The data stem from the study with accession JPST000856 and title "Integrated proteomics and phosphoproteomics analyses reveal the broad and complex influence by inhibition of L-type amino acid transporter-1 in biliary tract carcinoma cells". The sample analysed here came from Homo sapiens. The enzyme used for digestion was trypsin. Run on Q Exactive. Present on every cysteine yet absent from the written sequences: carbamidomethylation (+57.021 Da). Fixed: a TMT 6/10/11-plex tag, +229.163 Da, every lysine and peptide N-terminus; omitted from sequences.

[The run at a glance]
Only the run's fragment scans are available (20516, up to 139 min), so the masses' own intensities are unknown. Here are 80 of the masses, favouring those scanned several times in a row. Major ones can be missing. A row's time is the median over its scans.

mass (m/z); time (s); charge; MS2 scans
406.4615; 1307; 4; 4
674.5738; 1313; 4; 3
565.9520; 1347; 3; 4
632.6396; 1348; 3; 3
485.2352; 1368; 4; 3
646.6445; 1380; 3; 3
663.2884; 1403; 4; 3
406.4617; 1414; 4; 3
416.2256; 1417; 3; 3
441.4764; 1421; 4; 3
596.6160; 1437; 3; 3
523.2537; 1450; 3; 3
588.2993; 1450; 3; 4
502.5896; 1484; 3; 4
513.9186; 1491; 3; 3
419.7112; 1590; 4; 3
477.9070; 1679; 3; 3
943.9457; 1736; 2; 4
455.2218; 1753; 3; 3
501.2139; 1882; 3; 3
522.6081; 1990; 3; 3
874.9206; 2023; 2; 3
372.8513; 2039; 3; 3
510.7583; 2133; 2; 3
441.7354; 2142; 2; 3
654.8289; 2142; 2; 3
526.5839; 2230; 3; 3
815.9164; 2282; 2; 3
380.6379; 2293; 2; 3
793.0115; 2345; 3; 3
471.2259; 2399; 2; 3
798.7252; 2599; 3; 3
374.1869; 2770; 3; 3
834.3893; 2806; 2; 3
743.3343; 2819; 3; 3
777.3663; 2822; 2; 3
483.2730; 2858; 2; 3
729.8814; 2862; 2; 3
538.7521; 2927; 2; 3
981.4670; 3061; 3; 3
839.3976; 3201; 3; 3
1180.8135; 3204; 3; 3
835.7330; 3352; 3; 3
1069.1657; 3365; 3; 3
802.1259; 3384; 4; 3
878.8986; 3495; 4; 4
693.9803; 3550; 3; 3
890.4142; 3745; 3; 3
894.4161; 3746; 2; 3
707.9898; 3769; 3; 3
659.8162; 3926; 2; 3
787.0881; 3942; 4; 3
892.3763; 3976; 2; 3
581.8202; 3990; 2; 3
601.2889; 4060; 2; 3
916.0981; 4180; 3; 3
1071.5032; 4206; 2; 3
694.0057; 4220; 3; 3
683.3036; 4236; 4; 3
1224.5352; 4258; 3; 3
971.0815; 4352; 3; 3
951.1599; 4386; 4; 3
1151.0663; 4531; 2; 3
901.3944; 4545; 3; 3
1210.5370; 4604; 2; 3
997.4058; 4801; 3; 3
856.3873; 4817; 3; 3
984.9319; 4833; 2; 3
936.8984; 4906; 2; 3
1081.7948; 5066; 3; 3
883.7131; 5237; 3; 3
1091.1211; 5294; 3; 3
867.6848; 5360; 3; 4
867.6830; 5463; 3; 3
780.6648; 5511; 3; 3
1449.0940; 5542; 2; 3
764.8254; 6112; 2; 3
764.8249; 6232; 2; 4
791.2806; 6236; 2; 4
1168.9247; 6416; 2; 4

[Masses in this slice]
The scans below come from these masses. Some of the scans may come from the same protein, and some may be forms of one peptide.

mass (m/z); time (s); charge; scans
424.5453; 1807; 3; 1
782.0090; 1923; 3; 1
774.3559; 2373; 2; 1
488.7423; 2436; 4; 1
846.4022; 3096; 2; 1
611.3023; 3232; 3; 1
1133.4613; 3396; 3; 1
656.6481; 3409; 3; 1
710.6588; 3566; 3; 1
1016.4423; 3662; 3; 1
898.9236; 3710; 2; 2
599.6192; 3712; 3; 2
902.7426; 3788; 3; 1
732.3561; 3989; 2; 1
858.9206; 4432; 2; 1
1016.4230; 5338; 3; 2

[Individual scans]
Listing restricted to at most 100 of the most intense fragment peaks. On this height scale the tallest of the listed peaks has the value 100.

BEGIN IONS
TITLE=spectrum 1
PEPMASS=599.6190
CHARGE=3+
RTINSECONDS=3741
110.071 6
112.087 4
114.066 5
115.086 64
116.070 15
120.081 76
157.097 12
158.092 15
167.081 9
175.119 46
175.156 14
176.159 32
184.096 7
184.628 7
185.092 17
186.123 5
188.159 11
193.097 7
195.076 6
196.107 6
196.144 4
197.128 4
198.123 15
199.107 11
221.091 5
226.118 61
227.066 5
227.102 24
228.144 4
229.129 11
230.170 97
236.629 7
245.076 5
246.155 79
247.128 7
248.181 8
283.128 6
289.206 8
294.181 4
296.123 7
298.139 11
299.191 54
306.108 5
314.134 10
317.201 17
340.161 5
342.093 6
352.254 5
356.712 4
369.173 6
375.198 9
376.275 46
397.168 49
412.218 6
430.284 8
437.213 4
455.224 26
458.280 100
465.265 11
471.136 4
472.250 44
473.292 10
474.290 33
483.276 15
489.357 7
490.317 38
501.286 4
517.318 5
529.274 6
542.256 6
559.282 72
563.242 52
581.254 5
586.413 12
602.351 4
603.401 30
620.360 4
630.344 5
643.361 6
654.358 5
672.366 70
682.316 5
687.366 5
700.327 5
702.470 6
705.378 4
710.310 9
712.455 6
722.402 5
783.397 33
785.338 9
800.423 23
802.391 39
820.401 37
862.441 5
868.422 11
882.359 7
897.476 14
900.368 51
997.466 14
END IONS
What it could be:
* S(ph)PSFGDPQLSPEAR (probable)
* SPS(ph)FGDPQLSPEAR (outside chance)
From: Supervillin (SVIL, O95425)
Assigned peaks under the best match: 230.170: cleaved tag, 246.155: y2, 120.081: imm. F, 559.282: y5, 672.366: y6, 226.118: PQ internal, 563.242: b3-H2O, 900.368: b6, 397.168: b1, 175.119: y1, 472.250: y4, 802.391: b6-H3PO4, 783.397: y7-NH3, 455.224: y4-NH3, 227.102: PE internal, 800.423: y7, 185.092: PS internal, 198.123: PQ-CO internal, 158.092: y1-NH3, 483.276: b3-H3PO4, 897.476: y8, 157.097: PS-CO internal, 199.107: PE-CO internal, 298.139: PEA internal, 229.129: y2-NH3, 314.134: SPE internal, 710.310: b4-H2O, 167.081: PS-H2O internal, 785.338: b5, 375.198: y3, 296.123: SPE-H2O internal, 882.359: b6-H2O, 236.629: y4(2+), 542.256: y5-NH3, 369.173: a1, 687.366: b5-H3PO4, 581.254: b3, 654.358: y6-H2O, 630.344: b4-H3PO4, 112.087: imm. R-NH3, 228.144: y2-H2O

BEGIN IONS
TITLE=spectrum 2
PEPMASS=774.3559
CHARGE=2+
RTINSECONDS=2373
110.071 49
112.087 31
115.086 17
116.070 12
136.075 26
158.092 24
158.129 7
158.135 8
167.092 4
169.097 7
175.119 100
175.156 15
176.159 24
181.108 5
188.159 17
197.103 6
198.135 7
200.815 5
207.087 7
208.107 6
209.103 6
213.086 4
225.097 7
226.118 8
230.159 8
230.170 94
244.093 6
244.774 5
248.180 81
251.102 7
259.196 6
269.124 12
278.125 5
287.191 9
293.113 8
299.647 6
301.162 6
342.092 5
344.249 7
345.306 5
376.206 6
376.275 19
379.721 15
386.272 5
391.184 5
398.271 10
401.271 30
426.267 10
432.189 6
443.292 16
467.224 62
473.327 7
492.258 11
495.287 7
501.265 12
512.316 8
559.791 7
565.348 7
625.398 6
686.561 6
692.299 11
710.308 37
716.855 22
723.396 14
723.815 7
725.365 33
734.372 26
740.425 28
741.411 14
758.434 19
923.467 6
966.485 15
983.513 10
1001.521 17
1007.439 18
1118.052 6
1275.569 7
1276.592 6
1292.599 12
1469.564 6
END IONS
What it could be:
* GRS(ph)IDQDYER (secure)
From: Tight junction protein 2 (TJP2, Q9UDY2)
Assigned peaks: 175.119: y1, 230.170: cleaved tag, 467.224: y3, 710.308: y5, 725.365: precursor-H3PO4(2+), 112.087: imm. R-NH3, 740.425: b5-H3PO4, 136.075: imm. Y, 158.092: y1-NH3, 1007.439: y8-H3PO4, 443.292: b2, 492.258: b7-H3PO4(2+), 692.299: y5-H2O, 426.267: b2-NH3, 983.513: b7-H3PO4, 287.191: b1, 512.316: b3-H3PO4, 259.196: a1, 625.398: b4-H3PO4

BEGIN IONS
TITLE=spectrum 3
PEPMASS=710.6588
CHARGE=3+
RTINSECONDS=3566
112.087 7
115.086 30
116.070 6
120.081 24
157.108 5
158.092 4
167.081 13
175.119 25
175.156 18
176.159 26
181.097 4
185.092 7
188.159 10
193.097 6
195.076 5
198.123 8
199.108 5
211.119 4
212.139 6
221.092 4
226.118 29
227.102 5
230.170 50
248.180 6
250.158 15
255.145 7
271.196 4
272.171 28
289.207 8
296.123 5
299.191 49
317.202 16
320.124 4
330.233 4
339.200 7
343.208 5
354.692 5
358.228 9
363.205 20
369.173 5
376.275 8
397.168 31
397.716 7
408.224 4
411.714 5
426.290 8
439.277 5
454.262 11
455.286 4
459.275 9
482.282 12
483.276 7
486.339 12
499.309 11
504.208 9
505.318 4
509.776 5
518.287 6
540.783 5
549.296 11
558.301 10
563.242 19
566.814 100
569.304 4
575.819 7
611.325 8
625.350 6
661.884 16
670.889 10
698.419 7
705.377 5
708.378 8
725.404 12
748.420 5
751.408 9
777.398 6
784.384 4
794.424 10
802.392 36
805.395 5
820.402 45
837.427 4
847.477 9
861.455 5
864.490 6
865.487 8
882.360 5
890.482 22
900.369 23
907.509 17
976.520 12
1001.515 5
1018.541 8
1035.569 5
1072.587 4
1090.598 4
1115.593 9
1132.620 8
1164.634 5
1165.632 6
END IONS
Against scan 1, this peptide measures about 333.12 Da heavier. Recurring here: that scan's b1, b6 and y1.
What it could be:
* S(ph)PSFGDPQLS(ph)PEARPR (probable)
* SPS(ph)FGDPQLS(ph)PEARPR (outside chance)
From: a variant or close relative of Supervillin (SVIL, O95425)
Assigned peaks under the best match: 566.814: y10-H3PO4(2+), 230.170: cleaved tag, 802.392: b6-H3PO4, 397.168: b1, 226.118: PQ internal, 272.171: y2, 175.119: y1, 120.081: imm. F, 900.369: b6, 363.205: y6(2+), 563.242: b3-H2O, 907.509: y8-H3PO4, 250.158: y4(2+), 167.081: PS-H2O internal, 482.282: y4-NH3, 725.404: y6, 499.309: y4, 454.262: y8-H3PO4(2+), 794.424: y7-H3PO4, 504.208: PSFGD internal, 708.378: y6-NH3, 198.123: PQ-CO internal, 1132.620: y10-H3PO4, 611.325: y5-NH3, 255.145: y2-NH3, 483.276: b3-H3PO4, 339.200: PQL internal, 397.716: y7-H3PO4(2+), 112.087: imm. R-NH3, 185.092: PS internal, 518.287: y9-H3PO4(2+), 227.102: PE internal, 157.108: y1-H2O, 354.692: y6-NH3(2+), 369.173: a1, 882.360: b6-H2O, 199.108: PE-CO internal, 1035.569: y9-H3PO4, 320.124: FGD internal, 158.092: y1-NH3

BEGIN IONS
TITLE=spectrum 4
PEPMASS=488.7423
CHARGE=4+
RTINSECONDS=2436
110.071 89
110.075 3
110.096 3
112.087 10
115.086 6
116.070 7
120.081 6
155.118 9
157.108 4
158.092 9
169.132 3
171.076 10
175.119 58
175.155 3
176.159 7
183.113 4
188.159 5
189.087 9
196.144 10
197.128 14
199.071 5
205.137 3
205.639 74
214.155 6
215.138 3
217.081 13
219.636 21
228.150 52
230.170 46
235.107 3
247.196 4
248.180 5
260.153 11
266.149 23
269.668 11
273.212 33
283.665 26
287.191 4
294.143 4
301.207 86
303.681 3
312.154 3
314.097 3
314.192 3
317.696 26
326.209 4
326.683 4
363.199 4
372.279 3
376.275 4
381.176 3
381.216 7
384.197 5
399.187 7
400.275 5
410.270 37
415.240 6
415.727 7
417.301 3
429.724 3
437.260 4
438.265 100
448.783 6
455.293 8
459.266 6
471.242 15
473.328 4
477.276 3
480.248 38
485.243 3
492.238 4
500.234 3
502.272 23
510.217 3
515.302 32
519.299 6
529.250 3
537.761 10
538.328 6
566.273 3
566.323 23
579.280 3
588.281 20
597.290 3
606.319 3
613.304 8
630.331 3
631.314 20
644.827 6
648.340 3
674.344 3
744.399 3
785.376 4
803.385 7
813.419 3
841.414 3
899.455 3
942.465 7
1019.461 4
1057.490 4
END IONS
What it could be:
* AHQITDES(ph)LESTRR (secure)
From: Synaptosomal-associated protein 23 (SNAP23, O00161)
Assigned peaks: 438.265: b2, 110.071: imm. H, 301.207: b1, 175.119: y1, 230.170: cleaved tag, 480.248: y8-H3PO4(2+), 410.270: a2, 273.212: a1, 283.665: b3(2+), 566.323: b3, 502.272: y4-NH3, 219.636: b2(2+), 631.314: y5-NH3, 588.281: y10-H3PO4(2+), 197.128: IT-H2O internal, 217.081: TD internal, 260.153: y4(2+), 112.087: imm. R-NH3, 171.076: ST-H2O internal, 537.761: y9-H3PO4(2+), 189.087: ST internal, 158.092: y1-NH3, 381.216: y6(2+), 415.727: y7-H3PO4(2+), 538.328: a3, 519.299: y4, 644.827: y11-H3PO4(2+), 415.240: y3-NH3, 199.071: TD-H2O internal, 157.108: y1-H2O, 648.340: y5, 215.138: IT internal, 314.192: y2-NH3, 744.399: y6-NH3, 630.331: y5-H2O

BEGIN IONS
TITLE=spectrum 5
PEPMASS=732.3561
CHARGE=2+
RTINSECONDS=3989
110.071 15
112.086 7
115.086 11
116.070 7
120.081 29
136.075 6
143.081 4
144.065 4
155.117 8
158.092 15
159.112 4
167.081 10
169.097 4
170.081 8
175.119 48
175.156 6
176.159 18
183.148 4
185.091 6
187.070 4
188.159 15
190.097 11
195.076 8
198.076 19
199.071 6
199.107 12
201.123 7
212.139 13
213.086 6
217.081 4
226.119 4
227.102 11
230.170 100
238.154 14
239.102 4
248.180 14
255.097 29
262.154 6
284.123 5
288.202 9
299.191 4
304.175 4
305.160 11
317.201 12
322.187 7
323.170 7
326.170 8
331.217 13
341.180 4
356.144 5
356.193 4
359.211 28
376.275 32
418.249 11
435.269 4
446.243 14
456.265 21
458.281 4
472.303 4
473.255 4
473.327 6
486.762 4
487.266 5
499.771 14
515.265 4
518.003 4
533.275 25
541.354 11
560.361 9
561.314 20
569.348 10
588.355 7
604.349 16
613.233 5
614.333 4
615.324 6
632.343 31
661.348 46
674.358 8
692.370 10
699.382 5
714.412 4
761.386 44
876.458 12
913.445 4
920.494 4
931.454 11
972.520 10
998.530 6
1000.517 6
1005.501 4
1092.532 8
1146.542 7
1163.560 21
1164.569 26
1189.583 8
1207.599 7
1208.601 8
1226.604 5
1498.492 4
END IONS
What it could be:
* SESVETS(ph)LFR (favoured)
* SESVET(ph)SLFR (outside chance)
From: Signal-induced proliferation-associated 1-like protein 2 (SIPA1L2, Q9P2F8)
Assigned peaks under the best match: 230.170: cleaved tag, 175.119: y1, 761.386: b5, 632.343: b4, 120.081: imm. F, 533.275: b3, 604.349: a4, 158.092: y1-NH3, 446.243: b2, 317.201: b1, 931.454: b7-H3PO4, 418.249: a2, 305.160: y2-NH3, 112.086: imm. R-NH3, 322.187: y2, 435.269: y3, 614.333: b4-H2O, 515.265: b3-H2O, 304.175: y2-H2O

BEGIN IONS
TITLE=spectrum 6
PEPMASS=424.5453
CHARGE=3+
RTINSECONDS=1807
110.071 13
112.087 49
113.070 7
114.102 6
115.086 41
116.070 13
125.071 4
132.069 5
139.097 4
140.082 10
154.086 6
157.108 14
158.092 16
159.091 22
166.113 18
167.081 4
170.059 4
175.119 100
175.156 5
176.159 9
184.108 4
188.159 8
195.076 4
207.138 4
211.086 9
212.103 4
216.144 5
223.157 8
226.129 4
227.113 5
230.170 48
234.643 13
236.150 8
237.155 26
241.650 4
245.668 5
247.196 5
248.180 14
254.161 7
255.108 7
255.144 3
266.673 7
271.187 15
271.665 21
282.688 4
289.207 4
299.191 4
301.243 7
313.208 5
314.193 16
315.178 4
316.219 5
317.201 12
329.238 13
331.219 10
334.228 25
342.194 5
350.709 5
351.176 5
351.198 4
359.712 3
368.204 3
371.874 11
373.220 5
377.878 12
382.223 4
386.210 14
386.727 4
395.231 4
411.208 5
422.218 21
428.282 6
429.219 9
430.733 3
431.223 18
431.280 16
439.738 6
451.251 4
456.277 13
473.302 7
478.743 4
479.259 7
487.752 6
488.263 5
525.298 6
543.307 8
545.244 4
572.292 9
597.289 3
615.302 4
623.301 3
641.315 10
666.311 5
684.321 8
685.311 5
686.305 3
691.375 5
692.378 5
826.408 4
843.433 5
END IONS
What it could be:
* SRS(ph)WDRR (probable)
From: Probable RNA-binding protein 23 (RBM23, Q86U06)
Assigned peaks: 175.119: y1, 112.087: imm. R-NH3, 230.170: cleaved tag, 237.155: b2(2+), 159.091: imm. W, 271.665: b3-H3PO4(2+), 422.218: b5-H3PO4(2+), 166.113: y2(2+), 314.193: y2-NH3, 158.092: y1-NH3, 157.108: y1-H2O, 456.277: b2-NH3, 317.201: b1, 331.219: y2, 429.219: y3-NH3, 473.302: b2, 843.433: b5-H3PO4, 351.176: y5-H3PO4(2+), 313.208: y2-H2O, 615.302: y4-NH3, 289.207: a1

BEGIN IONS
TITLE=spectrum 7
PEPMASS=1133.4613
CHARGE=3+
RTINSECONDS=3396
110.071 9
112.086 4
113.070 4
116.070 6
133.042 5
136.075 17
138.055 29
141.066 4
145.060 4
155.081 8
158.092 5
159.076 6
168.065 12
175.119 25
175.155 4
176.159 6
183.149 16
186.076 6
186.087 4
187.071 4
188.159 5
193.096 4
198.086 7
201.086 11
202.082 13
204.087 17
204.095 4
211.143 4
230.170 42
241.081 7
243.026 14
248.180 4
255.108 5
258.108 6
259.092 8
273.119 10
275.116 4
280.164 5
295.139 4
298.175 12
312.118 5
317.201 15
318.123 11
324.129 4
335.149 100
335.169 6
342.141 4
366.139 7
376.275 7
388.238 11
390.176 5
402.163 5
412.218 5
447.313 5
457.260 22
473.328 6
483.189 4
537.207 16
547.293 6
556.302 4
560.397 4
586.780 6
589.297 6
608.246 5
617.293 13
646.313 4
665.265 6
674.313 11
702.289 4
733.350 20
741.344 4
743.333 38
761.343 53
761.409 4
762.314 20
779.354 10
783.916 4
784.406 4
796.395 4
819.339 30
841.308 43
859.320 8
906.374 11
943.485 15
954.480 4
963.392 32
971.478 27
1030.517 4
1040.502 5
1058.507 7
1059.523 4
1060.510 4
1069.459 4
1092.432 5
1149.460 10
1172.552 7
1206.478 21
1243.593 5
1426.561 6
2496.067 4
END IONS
What it could be:
* SAS(ph)CGSPLSGGAEEASGGTGYGGEGSGPGASDCR (secure)
From: Ral guanine nucleotide dissociation stimulator-like 2 (RGL2, O15211)
Assigned peaks: 335.149: y2, 761.343: b6-H3PO4, 841.308: b6-H2O, 230.170: cleaved tag, 963.392: y10, 819.339: y8, 971.478: b8-H3PO4, 175.119: y1, 457.260: b3-H3PO4, 1206.478: y13, 762.314: y7, 136.075: imm. Y, 537.207: y4, 183.149: PL-CO internal, 317.201: b1, 202.082: SGG internal, 617.293: b4-H3PO4, 298.175: SPL internal, 674.313: b5-H3PO4, 318.123: y2-NH3, 388.238: b2, 201.086: AE internal, 906.374: y9, 273.119: SGGA internal, 1149.460: y12, 859.320: b6, 155.081: GP internal, 259.092: EE internal, 1172.552: b11-H3PO4, 241.081: EE-H2O internal, 1058.507: b9-H3PO4, 665.265: y6, 1426.561: y15, 258.108: GAE internal, 159.076: AS internal, 608.246: y5, 1243.593: b12-H3PO4, 280.164: SPL-H2O internal, 158.092: y1-NH3, 1092.432: y11, 412.218: PLSGG internal, 133.042: imm. C(cam), 186.087: GGA internal, 211.143: PL internal, 324.129: y6-H2O(2+), 112.086: imm. R-NH3, 145.060: GS internal, 187.071: GE internal, 1069.459: b8, 141.066: AS-H2O internal

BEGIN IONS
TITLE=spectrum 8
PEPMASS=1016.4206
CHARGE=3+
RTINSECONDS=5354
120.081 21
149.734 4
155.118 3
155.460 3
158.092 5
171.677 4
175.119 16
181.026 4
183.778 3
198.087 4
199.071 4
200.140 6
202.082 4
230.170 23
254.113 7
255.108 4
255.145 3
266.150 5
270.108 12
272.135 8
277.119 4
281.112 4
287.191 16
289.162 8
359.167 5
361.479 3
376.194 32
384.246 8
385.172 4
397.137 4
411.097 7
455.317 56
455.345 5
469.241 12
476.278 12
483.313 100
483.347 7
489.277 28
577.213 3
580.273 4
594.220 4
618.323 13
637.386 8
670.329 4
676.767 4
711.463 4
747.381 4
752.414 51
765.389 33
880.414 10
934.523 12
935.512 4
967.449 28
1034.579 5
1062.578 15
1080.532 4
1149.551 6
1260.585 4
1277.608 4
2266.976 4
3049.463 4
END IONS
What it could be:
* GPVPGDLS(ph)QTS(ph)EDQS(ph)LSDFEISNR (favoured)
* GPVPGDLS(ph)QT(ph)SEDQS(ph)LSDFEISNR (outside chance)
* GPVPGDLSQT(ph)S(ph)EDQS(ph)LSDFEISNR (outside chance)
From: Sorting nexin-29 (SNX29, Q8TEQ0)
Assigned peaks under the best match: 483.313: b3, 455.317: a3, 752.414: b6, 765.389: y6, 376.194: y3, 489.277: y4, 967.449: y8, 230.170: cleaved tag, 120.081: imm. F, 175.119: y1, 287.191: b1, 1062.578: b9-H3PO4, 618.323: y5, 934.523: b8-H3PO4, 270.108: PGD internal, 880.414: y7, 289.162: y2, 272.135: y2-NH3, 637.386: b5, 384.246: b2, 1149.551: y10-H3PO4, 158.092: y1-NH3, 359.167: y3-NH3, 277.119: FE internal, 747.381: y6-H2O, 1277.608: y11-H3PO4, 1080.532: y9, 202.082: SN internal

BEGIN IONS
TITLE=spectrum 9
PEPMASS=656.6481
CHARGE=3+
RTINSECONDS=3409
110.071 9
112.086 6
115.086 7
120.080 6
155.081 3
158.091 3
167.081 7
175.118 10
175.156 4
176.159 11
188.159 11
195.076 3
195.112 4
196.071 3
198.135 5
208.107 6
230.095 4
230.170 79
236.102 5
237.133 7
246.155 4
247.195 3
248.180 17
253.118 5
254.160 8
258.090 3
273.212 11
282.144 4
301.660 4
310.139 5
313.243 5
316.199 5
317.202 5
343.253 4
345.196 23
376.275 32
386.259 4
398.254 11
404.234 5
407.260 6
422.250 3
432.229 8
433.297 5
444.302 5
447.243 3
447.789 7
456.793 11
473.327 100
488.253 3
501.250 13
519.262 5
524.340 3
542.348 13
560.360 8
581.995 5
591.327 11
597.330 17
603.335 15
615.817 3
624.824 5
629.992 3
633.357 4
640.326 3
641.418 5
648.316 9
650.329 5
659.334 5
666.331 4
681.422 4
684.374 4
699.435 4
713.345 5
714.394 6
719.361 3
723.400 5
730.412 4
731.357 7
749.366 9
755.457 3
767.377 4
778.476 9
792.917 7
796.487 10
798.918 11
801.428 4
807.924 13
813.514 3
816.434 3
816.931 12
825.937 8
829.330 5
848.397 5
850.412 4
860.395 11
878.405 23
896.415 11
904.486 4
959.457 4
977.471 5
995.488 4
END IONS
What it could be:
* DSSFT(ph)EVPRS(ph)PK (probable)
* DSS(ph)FTEVPRS(ph)PK (outside chance)
From: Supervillin (SVIL, O95425)
Assigned peaks under the best match: 473.327: y2, 230.170: cleaved tag, 376.275: y1, 345.196: b1, 878.405: b6-H3PO4, 501.250: b3-H2O, 542.348: y3-H3PO4, 398.254: y5-H3PO4(2+), 749.366: b5-H3PO4, 648.316: b4-H2O, 432.229: b2, 447.789: y6-H3PO4(2+), 120.080: imm. F, 112.086: imm. R-NH3, 829.330: b5-H2O, 317.202: a1, 404.234: a2, 519.262: b3, 977.471: b7-H3PO4, 666.331: b4, 615.817: b9-H3PO4(2+), 447.243: y5(2+), 640.326: y3

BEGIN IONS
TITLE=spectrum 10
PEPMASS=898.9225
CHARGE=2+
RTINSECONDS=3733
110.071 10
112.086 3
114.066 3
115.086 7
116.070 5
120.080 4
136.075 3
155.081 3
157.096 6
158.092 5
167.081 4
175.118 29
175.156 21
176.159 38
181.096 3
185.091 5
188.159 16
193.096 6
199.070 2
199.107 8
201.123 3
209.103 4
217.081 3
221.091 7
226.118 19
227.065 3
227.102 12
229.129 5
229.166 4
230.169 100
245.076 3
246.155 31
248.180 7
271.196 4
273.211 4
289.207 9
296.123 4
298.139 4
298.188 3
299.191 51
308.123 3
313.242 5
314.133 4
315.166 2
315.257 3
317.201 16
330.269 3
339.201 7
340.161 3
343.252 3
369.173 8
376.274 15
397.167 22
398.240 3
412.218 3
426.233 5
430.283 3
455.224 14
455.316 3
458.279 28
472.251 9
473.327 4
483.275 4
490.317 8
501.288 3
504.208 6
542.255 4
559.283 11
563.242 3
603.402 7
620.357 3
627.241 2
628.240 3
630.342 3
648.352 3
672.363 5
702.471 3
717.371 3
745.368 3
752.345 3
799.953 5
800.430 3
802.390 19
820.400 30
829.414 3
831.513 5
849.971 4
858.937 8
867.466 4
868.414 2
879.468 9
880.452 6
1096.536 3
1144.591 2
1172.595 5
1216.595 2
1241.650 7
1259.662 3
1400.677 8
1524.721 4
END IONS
The same neutral mass as scan 1, at another charge and at about the same time. Shared peaks include that scan's b1, y1, y2, y4, y5, y6 and y7.
What it could be:
* S(ph)PSFGDPQLSPEAR (secure)
From: Supervillin (SVIL, O95425)
Assigned peaks: 230.169: cleaved tag, 246.155: y2, 175.118: y1, 397.167: b1, 802.390: b6-H3PO4, 455.224: y4-NH3, 559.283: y5, 879.468: y8-H2O, 472.251: y4, 1400.677: y13, 369.173: a1, 339.201: PQL internal, 880.452: y8-NH3, 504.208: PSFGD internal, 426.233: PQLS internal, 158.092: y1-NH3, 229.129: y2-NH3, 672.363: y6, 120.080: imm. F, 542.255: y5-NH3, 483.275: b3-H3PO4, 296.123: SPE-H2O internal, 314.133: SPE internal, 298.139: PEA internal, 800.430: y7, 112.086: imm. R-NH3, 563.242: b3-H2O, 630.342: b4-H3PO4, 1216.595: y11

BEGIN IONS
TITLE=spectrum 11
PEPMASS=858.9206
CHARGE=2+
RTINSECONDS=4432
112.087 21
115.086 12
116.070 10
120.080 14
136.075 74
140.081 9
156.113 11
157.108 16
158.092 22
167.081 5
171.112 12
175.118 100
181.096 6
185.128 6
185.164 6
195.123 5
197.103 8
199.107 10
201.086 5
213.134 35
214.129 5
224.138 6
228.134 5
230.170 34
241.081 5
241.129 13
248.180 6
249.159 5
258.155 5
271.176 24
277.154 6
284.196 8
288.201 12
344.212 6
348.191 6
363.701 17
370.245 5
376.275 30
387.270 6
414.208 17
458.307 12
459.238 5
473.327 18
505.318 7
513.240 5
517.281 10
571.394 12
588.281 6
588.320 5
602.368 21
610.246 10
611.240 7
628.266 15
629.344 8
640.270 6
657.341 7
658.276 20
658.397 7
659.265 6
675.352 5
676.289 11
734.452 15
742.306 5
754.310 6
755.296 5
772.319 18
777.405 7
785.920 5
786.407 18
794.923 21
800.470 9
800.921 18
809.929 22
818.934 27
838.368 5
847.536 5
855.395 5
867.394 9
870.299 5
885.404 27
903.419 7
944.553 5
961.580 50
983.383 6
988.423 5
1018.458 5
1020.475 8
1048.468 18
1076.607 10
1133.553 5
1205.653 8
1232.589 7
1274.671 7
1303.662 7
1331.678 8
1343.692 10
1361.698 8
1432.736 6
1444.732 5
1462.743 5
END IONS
What it could be:
* KM(ox)LT(ph)Y(ph)DRR (probable)
From: DNA polymerase zeta catalytic subunit (REV3L, O60673)
Assigned peaks: 175.118: y1, 136.075: imm. Y, 230.170: cleaved tag, 885.404: y6-H3PO4, 809.929: precursor-H3PO4(2+), 158.092: y1-NH3, 112.087: imm. R-NH3, 772.319: y5-H3PO4, 157.108: y1-H2O, 734.452: b2, 983.383: y6, 847.536: b3, 1444.732: b7-H3PO4, 870.299: y5

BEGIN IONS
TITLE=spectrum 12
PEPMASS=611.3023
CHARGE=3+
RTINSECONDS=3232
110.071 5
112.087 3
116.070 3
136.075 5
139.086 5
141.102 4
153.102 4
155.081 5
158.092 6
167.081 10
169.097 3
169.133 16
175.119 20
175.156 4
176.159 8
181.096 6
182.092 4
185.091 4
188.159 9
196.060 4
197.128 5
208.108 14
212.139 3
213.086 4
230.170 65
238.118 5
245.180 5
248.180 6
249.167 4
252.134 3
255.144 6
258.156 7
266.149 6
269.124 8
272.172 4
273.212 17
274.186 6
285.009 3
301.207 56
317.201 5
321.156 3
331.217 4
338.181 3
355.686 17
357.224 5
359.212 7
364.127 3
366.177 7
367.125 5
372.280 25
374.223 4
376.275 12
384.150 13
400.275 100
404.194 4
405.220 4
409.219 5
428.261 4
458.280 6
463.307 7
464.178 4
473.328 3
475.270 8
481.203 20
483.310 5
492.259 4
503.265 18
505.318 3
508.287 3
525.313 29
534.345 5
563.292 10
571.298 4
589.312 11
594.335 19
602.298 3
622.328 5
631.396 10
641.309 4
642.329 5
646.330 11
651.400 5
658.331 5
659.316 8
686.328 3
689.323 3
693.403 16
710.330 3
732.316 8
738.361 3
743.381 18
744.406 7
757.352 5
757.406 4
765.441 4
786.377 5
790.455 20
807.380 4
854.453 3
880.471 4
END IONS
What it could be:
* AVPPGNDPVS(ph)PAM(ox)VR (secure)
From: Ubiquitin carboxyl-terminal hydrolase 19 (USP19, O94966)
Assigned peaks: 400.275: b2, 230.170: cleaved tag, 301.207: b1, 525.313: y5-CH4SO, 372.280: a2, 481.203: PPGND internal, 175.119: y1, 273.212: a1, 384.150: PGND internal, 589.312: y5, 269.124: PGN internal, 366.177: PPGN internal, 274.186: y2, 158.092: y1-NH3, 757.352: y14-H2O(2+), 658.331: y6-H3PO4, 651.400: b5, 357.224: y3-CH4SO, 238.118: y4-NH3(2+), 757.406: y7-H3PO4, 492.259: y4, 880.471: b7, 765.441: b6, 404.194: y3-NH3, 428.261: y4-CH4SO, 112.087: imm. R-NH3, 252.134: PPG internal, 364.127: PVS(ph) internal, 854.453: y8-H3PO4

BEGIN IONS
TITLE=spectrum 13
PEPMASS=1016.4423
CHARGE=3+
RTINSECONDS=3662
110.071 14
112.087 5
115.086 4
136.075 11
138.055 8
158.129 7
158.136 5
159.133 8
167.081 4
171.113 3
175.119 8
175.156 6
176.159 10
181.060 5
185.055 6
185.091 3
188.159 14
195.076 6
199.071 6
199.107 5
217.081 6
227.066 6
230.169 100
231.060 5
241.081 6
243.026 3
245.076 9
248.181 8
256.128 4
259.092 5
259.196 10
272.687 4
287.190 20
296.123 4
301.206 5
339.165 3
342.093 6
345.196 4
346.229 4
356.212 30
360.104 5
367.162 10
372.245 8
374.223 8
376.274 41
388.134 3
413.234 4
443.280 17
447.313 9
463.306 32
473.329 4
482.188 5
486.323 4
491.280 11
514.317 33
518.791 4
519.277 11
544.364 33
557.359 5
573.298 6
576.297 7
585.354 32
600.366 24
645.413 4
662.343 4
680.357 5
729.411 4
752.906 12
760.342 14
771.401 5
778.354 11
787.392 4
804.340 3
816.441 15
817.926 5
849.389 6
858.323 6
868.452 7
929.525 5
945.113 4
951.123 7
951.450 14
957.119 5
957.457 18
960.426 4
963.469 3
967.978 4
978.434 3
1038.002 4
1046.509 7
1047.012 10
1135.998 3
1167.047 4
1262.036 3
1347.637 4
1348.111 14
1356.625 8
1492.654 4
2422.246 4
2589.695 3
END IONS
What it could be:
* GS(ph)YGSDAEEEEY(ph)RQQLSEHSK (favoured)
* GS(ph)YGS(ph)DAEEEEYRQQLSEHSK (outside chance)
From: Tight junction protein 2 (TJP2, Q9UDY2)
Assigned peaks under the best match: 230.169: cleaved tag, 376.274: y1, 463.306: y2, 356.212: b2-H3PO4, 600.366: y3, 287.190: b1, 816.441: y5, 110.071: imm. H, 778.354: b6-H3PO4, 136.075: imm. Y, 519.277: b3-H3PO4, 259.196: a1, 576.297: b4-H3PO4, 849.389: b7-H3PO4, 858.323: b6-H2O, 112.087: imm. R-NH3, 929.525: y6, 729.411: y4, 388.134: EEE internal, 978.434: b8-H3PO4

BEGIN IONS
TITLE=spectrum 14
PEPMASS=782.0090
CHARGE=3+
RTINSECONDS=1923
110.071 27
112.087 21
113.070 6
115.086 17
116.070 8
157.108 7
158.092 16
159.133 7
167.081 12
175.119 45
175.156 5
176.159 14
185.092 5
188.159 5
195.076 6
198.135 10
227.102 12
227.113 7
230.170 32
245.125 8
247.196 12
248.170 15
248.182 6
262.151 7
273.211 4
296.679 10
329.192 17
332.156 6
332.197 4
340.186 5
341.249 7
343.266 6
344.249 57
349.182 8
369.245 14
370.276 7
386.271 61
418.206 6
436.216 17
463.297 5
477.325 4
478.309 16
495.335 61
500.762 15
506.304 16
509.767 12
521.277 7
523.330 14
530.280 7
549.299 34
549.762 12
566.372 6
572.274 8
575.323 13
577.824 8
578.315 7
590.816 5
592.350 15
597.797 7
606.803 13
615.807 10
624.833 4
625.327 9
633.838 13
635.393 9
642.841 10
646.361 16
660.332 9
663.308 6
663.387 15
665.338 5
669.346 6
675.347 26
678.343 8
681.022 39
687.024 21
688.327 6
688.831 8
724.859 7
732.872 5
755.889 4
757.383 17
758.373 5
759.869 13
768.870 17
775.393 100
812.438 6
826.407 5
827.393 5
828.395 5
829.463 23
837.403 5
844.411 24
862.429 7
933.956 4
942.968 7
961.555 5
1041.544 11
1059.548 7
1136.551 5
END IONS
What it could be: no peptide assigned

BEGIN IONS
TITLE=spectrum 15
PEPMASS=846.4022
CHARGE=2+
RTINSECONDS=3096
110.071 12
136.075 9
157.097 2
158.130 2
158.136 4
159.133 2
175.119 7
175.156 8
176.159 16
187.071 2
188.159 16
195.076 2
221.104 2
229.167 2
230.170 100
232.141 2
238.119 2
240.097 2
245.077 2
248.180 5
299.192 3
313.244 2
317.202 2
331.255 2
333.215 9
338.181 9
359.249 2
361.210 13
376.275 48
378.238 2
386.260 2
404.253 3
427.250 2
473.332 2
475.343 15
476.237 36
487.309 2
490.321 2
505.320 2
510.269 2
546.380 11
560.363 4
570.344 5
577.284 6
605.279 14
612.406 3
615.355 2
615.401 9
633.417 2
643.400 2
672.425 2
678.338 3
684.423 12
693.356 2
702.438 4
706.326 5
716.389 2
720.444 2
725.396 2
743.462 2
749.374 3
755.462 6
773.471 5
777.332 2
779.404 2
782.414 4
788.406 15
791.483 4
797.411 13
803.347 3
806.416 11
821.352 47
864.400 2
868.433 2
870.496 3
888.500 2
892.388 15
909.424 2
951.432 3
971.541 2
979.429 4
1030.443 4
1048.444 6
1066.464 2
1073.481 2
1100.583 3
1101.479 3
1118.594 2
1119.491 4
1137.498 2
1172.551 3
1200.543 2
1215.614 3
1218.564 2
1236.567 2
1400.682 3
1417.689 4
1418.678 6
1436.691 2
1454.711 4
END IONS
What it could be:
* MDETDASS(ph)AVK (probable)
* MDETDAS(ph)SAVK (outside chance)
From: TAR DNA-binding protein 43 (TARDBP, Q13148)
Assigned peaks under the best match: 230.170: cleaved tag, 376.275: y1, 821.352: b5, 476.237: b2, 475.343: y2, 892.388: b6, 605.279: b3, 797.411: precursor-H3PO4(2+), 361.210: b1, 546.380: y3, 615.401: y4-H3PO4, 333.215: a1, 1048.444: b8-H3PO4, 577.284: a3, 773.471: y6-H3PO4, 706.326: b4, 702.438: y5-H3PO4, 979.429: b7, 951.432: a7, 803.347: b5-H2O, 888.500: y7-H3PO4, 864.400: a6, 1118.594: y9-H3PO4, 187.071: DA internal, 359.249: y1-NH3, 245.077: DE internal

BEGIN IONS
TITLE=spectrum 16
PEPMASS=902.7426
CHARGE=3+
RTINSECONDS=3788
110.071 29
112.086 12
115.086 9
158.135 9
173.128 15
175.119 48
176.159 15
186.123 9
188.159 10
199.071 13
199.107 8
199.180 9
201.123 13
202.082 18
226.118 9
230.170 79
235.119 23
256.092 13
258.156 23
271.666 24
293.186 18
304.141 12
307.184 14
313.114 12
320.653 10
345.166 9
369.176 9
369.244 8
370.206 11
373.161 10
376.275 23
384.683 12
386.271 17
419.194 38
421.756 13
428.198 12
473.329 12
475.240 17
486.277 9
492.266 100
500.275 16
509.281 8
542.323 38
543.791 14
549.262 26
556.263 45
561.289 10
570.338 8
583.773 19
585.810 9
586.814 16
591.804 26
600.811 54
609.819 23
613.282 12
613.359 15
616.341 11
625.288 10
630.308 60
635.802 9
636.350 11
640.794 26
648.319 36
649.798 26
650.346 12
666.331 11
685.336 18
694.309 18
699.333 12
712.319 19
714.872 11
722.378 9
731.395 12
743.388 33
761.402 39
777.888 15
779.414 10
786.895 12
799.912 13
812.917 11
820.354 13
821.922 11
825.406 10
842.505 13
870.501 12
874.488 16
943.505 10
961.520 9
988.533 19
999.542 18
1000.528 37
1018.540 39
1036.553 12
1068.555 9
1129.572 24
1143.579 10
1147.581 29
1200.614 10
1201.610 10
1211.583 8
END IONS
What it could be:
* RSS(ph)AGSLESNVEGSIISS(ph)PHM(ox)R (favoured)
* RS(ph)SAGSLESNVEGSIISS(ph)PHM(ox)R (outside chance)
From: Isoform 3 of IQ motif and SEC7 domain-containing protein 1 (IQSEC1, Q6DN90-3)
Assigned peaks under the best match: 492.266: y4-CH4SO, 230.170: cleaved tag, 600.811: b10-H3PO4(2+), 175.119: y1, 556.263: y4, 542.323: b3-H3PO4, 419.194: b6-H2O(2+), 110.071: imm. H, 649.798: b10(2+), 549.262: b8(2+), 640.794: b10-H2O(2+), 271.666: b3-H3PO4(2+), 258.156: y2-CH4SO, 583.773: b9-H2O(2+), 712.319: y6-H3PO4, 694.309: b4-NH3, 999.542: b8-H3PO4, 386.271: b1, 500.275: b8-H3PO4(2+), 613.359: b4-H3PO4, 307.184: b4-H3PO4(2+), 543.791: b9-H3PO4(2+), 304.141: y2-H2O, 786.895: b14-H3PO4(2+), 428.198: b6(2+), 650.346: b11-H3PO4(2+), 870.501: b7-H3PO4, 112.086: imm. R-NH3, 384.683: b5(2+), 699.333: b11(2+), 714.872: b12-H3PO4(2+), 320.653: b3(2+), 825.406: y7-H3PO4, 625.288: y5-H3PO4, 1201.610: b10-H3PO4 iso1, 1200.614: b10-H3PO4, 1211.583: y11-H3PO4

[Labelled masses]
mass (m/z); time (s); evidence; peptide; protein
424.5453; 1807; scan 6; SRS(ph)WDRR; RBM23
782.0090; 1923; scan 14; unassigned; -
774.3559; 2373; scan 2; GRS(ph)IDQDYER; TJP2
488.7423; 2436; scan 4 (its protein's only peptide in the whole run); AHQITDES(ph)LESTRR; SNAP23 (rests on one peptide)
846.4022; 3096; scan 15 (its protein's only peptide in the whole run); MDETDASS(ph)AVK (site uncertain); TARDBP (rests on one peptide)
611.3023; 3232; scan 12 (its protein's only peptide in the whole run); AVPPGNDPVS(ph)PAM(ox)VR; USP19 (rests on one peptide)
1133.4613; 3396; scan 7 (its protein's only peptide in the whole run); SAS(ph)CGSPLSGGAEEASGGTGYGGEGSGPGASDCR; RGL2 (rests on one peptide)
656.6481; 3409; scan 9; DSSFT(ph)EVPRS(ph)PK (site uncertain); SVIL
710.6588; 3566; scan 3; S(ph)PSFGDPQLS(ph)PEARPR (site uncertain); a variant or close relative of SVIL
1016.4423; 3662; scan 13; GS(ph)YGSDAEEEEY(ph)RQQLSEHSK (site uncertain); TJP2
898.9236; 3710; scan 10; S(ph)PSFGDPQLSPEAR; SVIL
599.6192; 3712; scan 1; S(ph)PSFGDPQLSPEAR (site uncertain); SVIL
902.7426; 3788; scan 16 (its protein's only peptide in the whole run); RSS(ph)AGSLESNVEGSIISS(ph)PHM(ox)R (site uncertain); IQSEC1 (rests on one peptide)
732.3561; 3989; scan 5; SESVETS(ph)LFR (site uncertain); SIPA1L2
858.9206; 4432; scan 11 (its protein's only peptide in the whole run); KM(ox)LT(ph)Y(ph)DRR; REV3L (rests on one peptide)
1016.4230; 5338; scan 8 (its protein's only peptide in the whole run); GPVPGDLS(ph)QTS(ph)EDQS(ph)LSDFEISNR (site uncertain); SNX29 (rests on one peptide)

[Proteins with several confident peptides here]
- Scans 1, 3, 9 and 10: 3 peptides of Supervillin (SVIL, O95425) or of its close relatives.
- Scans 2 and 13: 2 peptides of Tight junction protein 2 (TJP2, Q9UDY2). These scans cover residues 242-251 and 1155-1175 of its 1190 residues.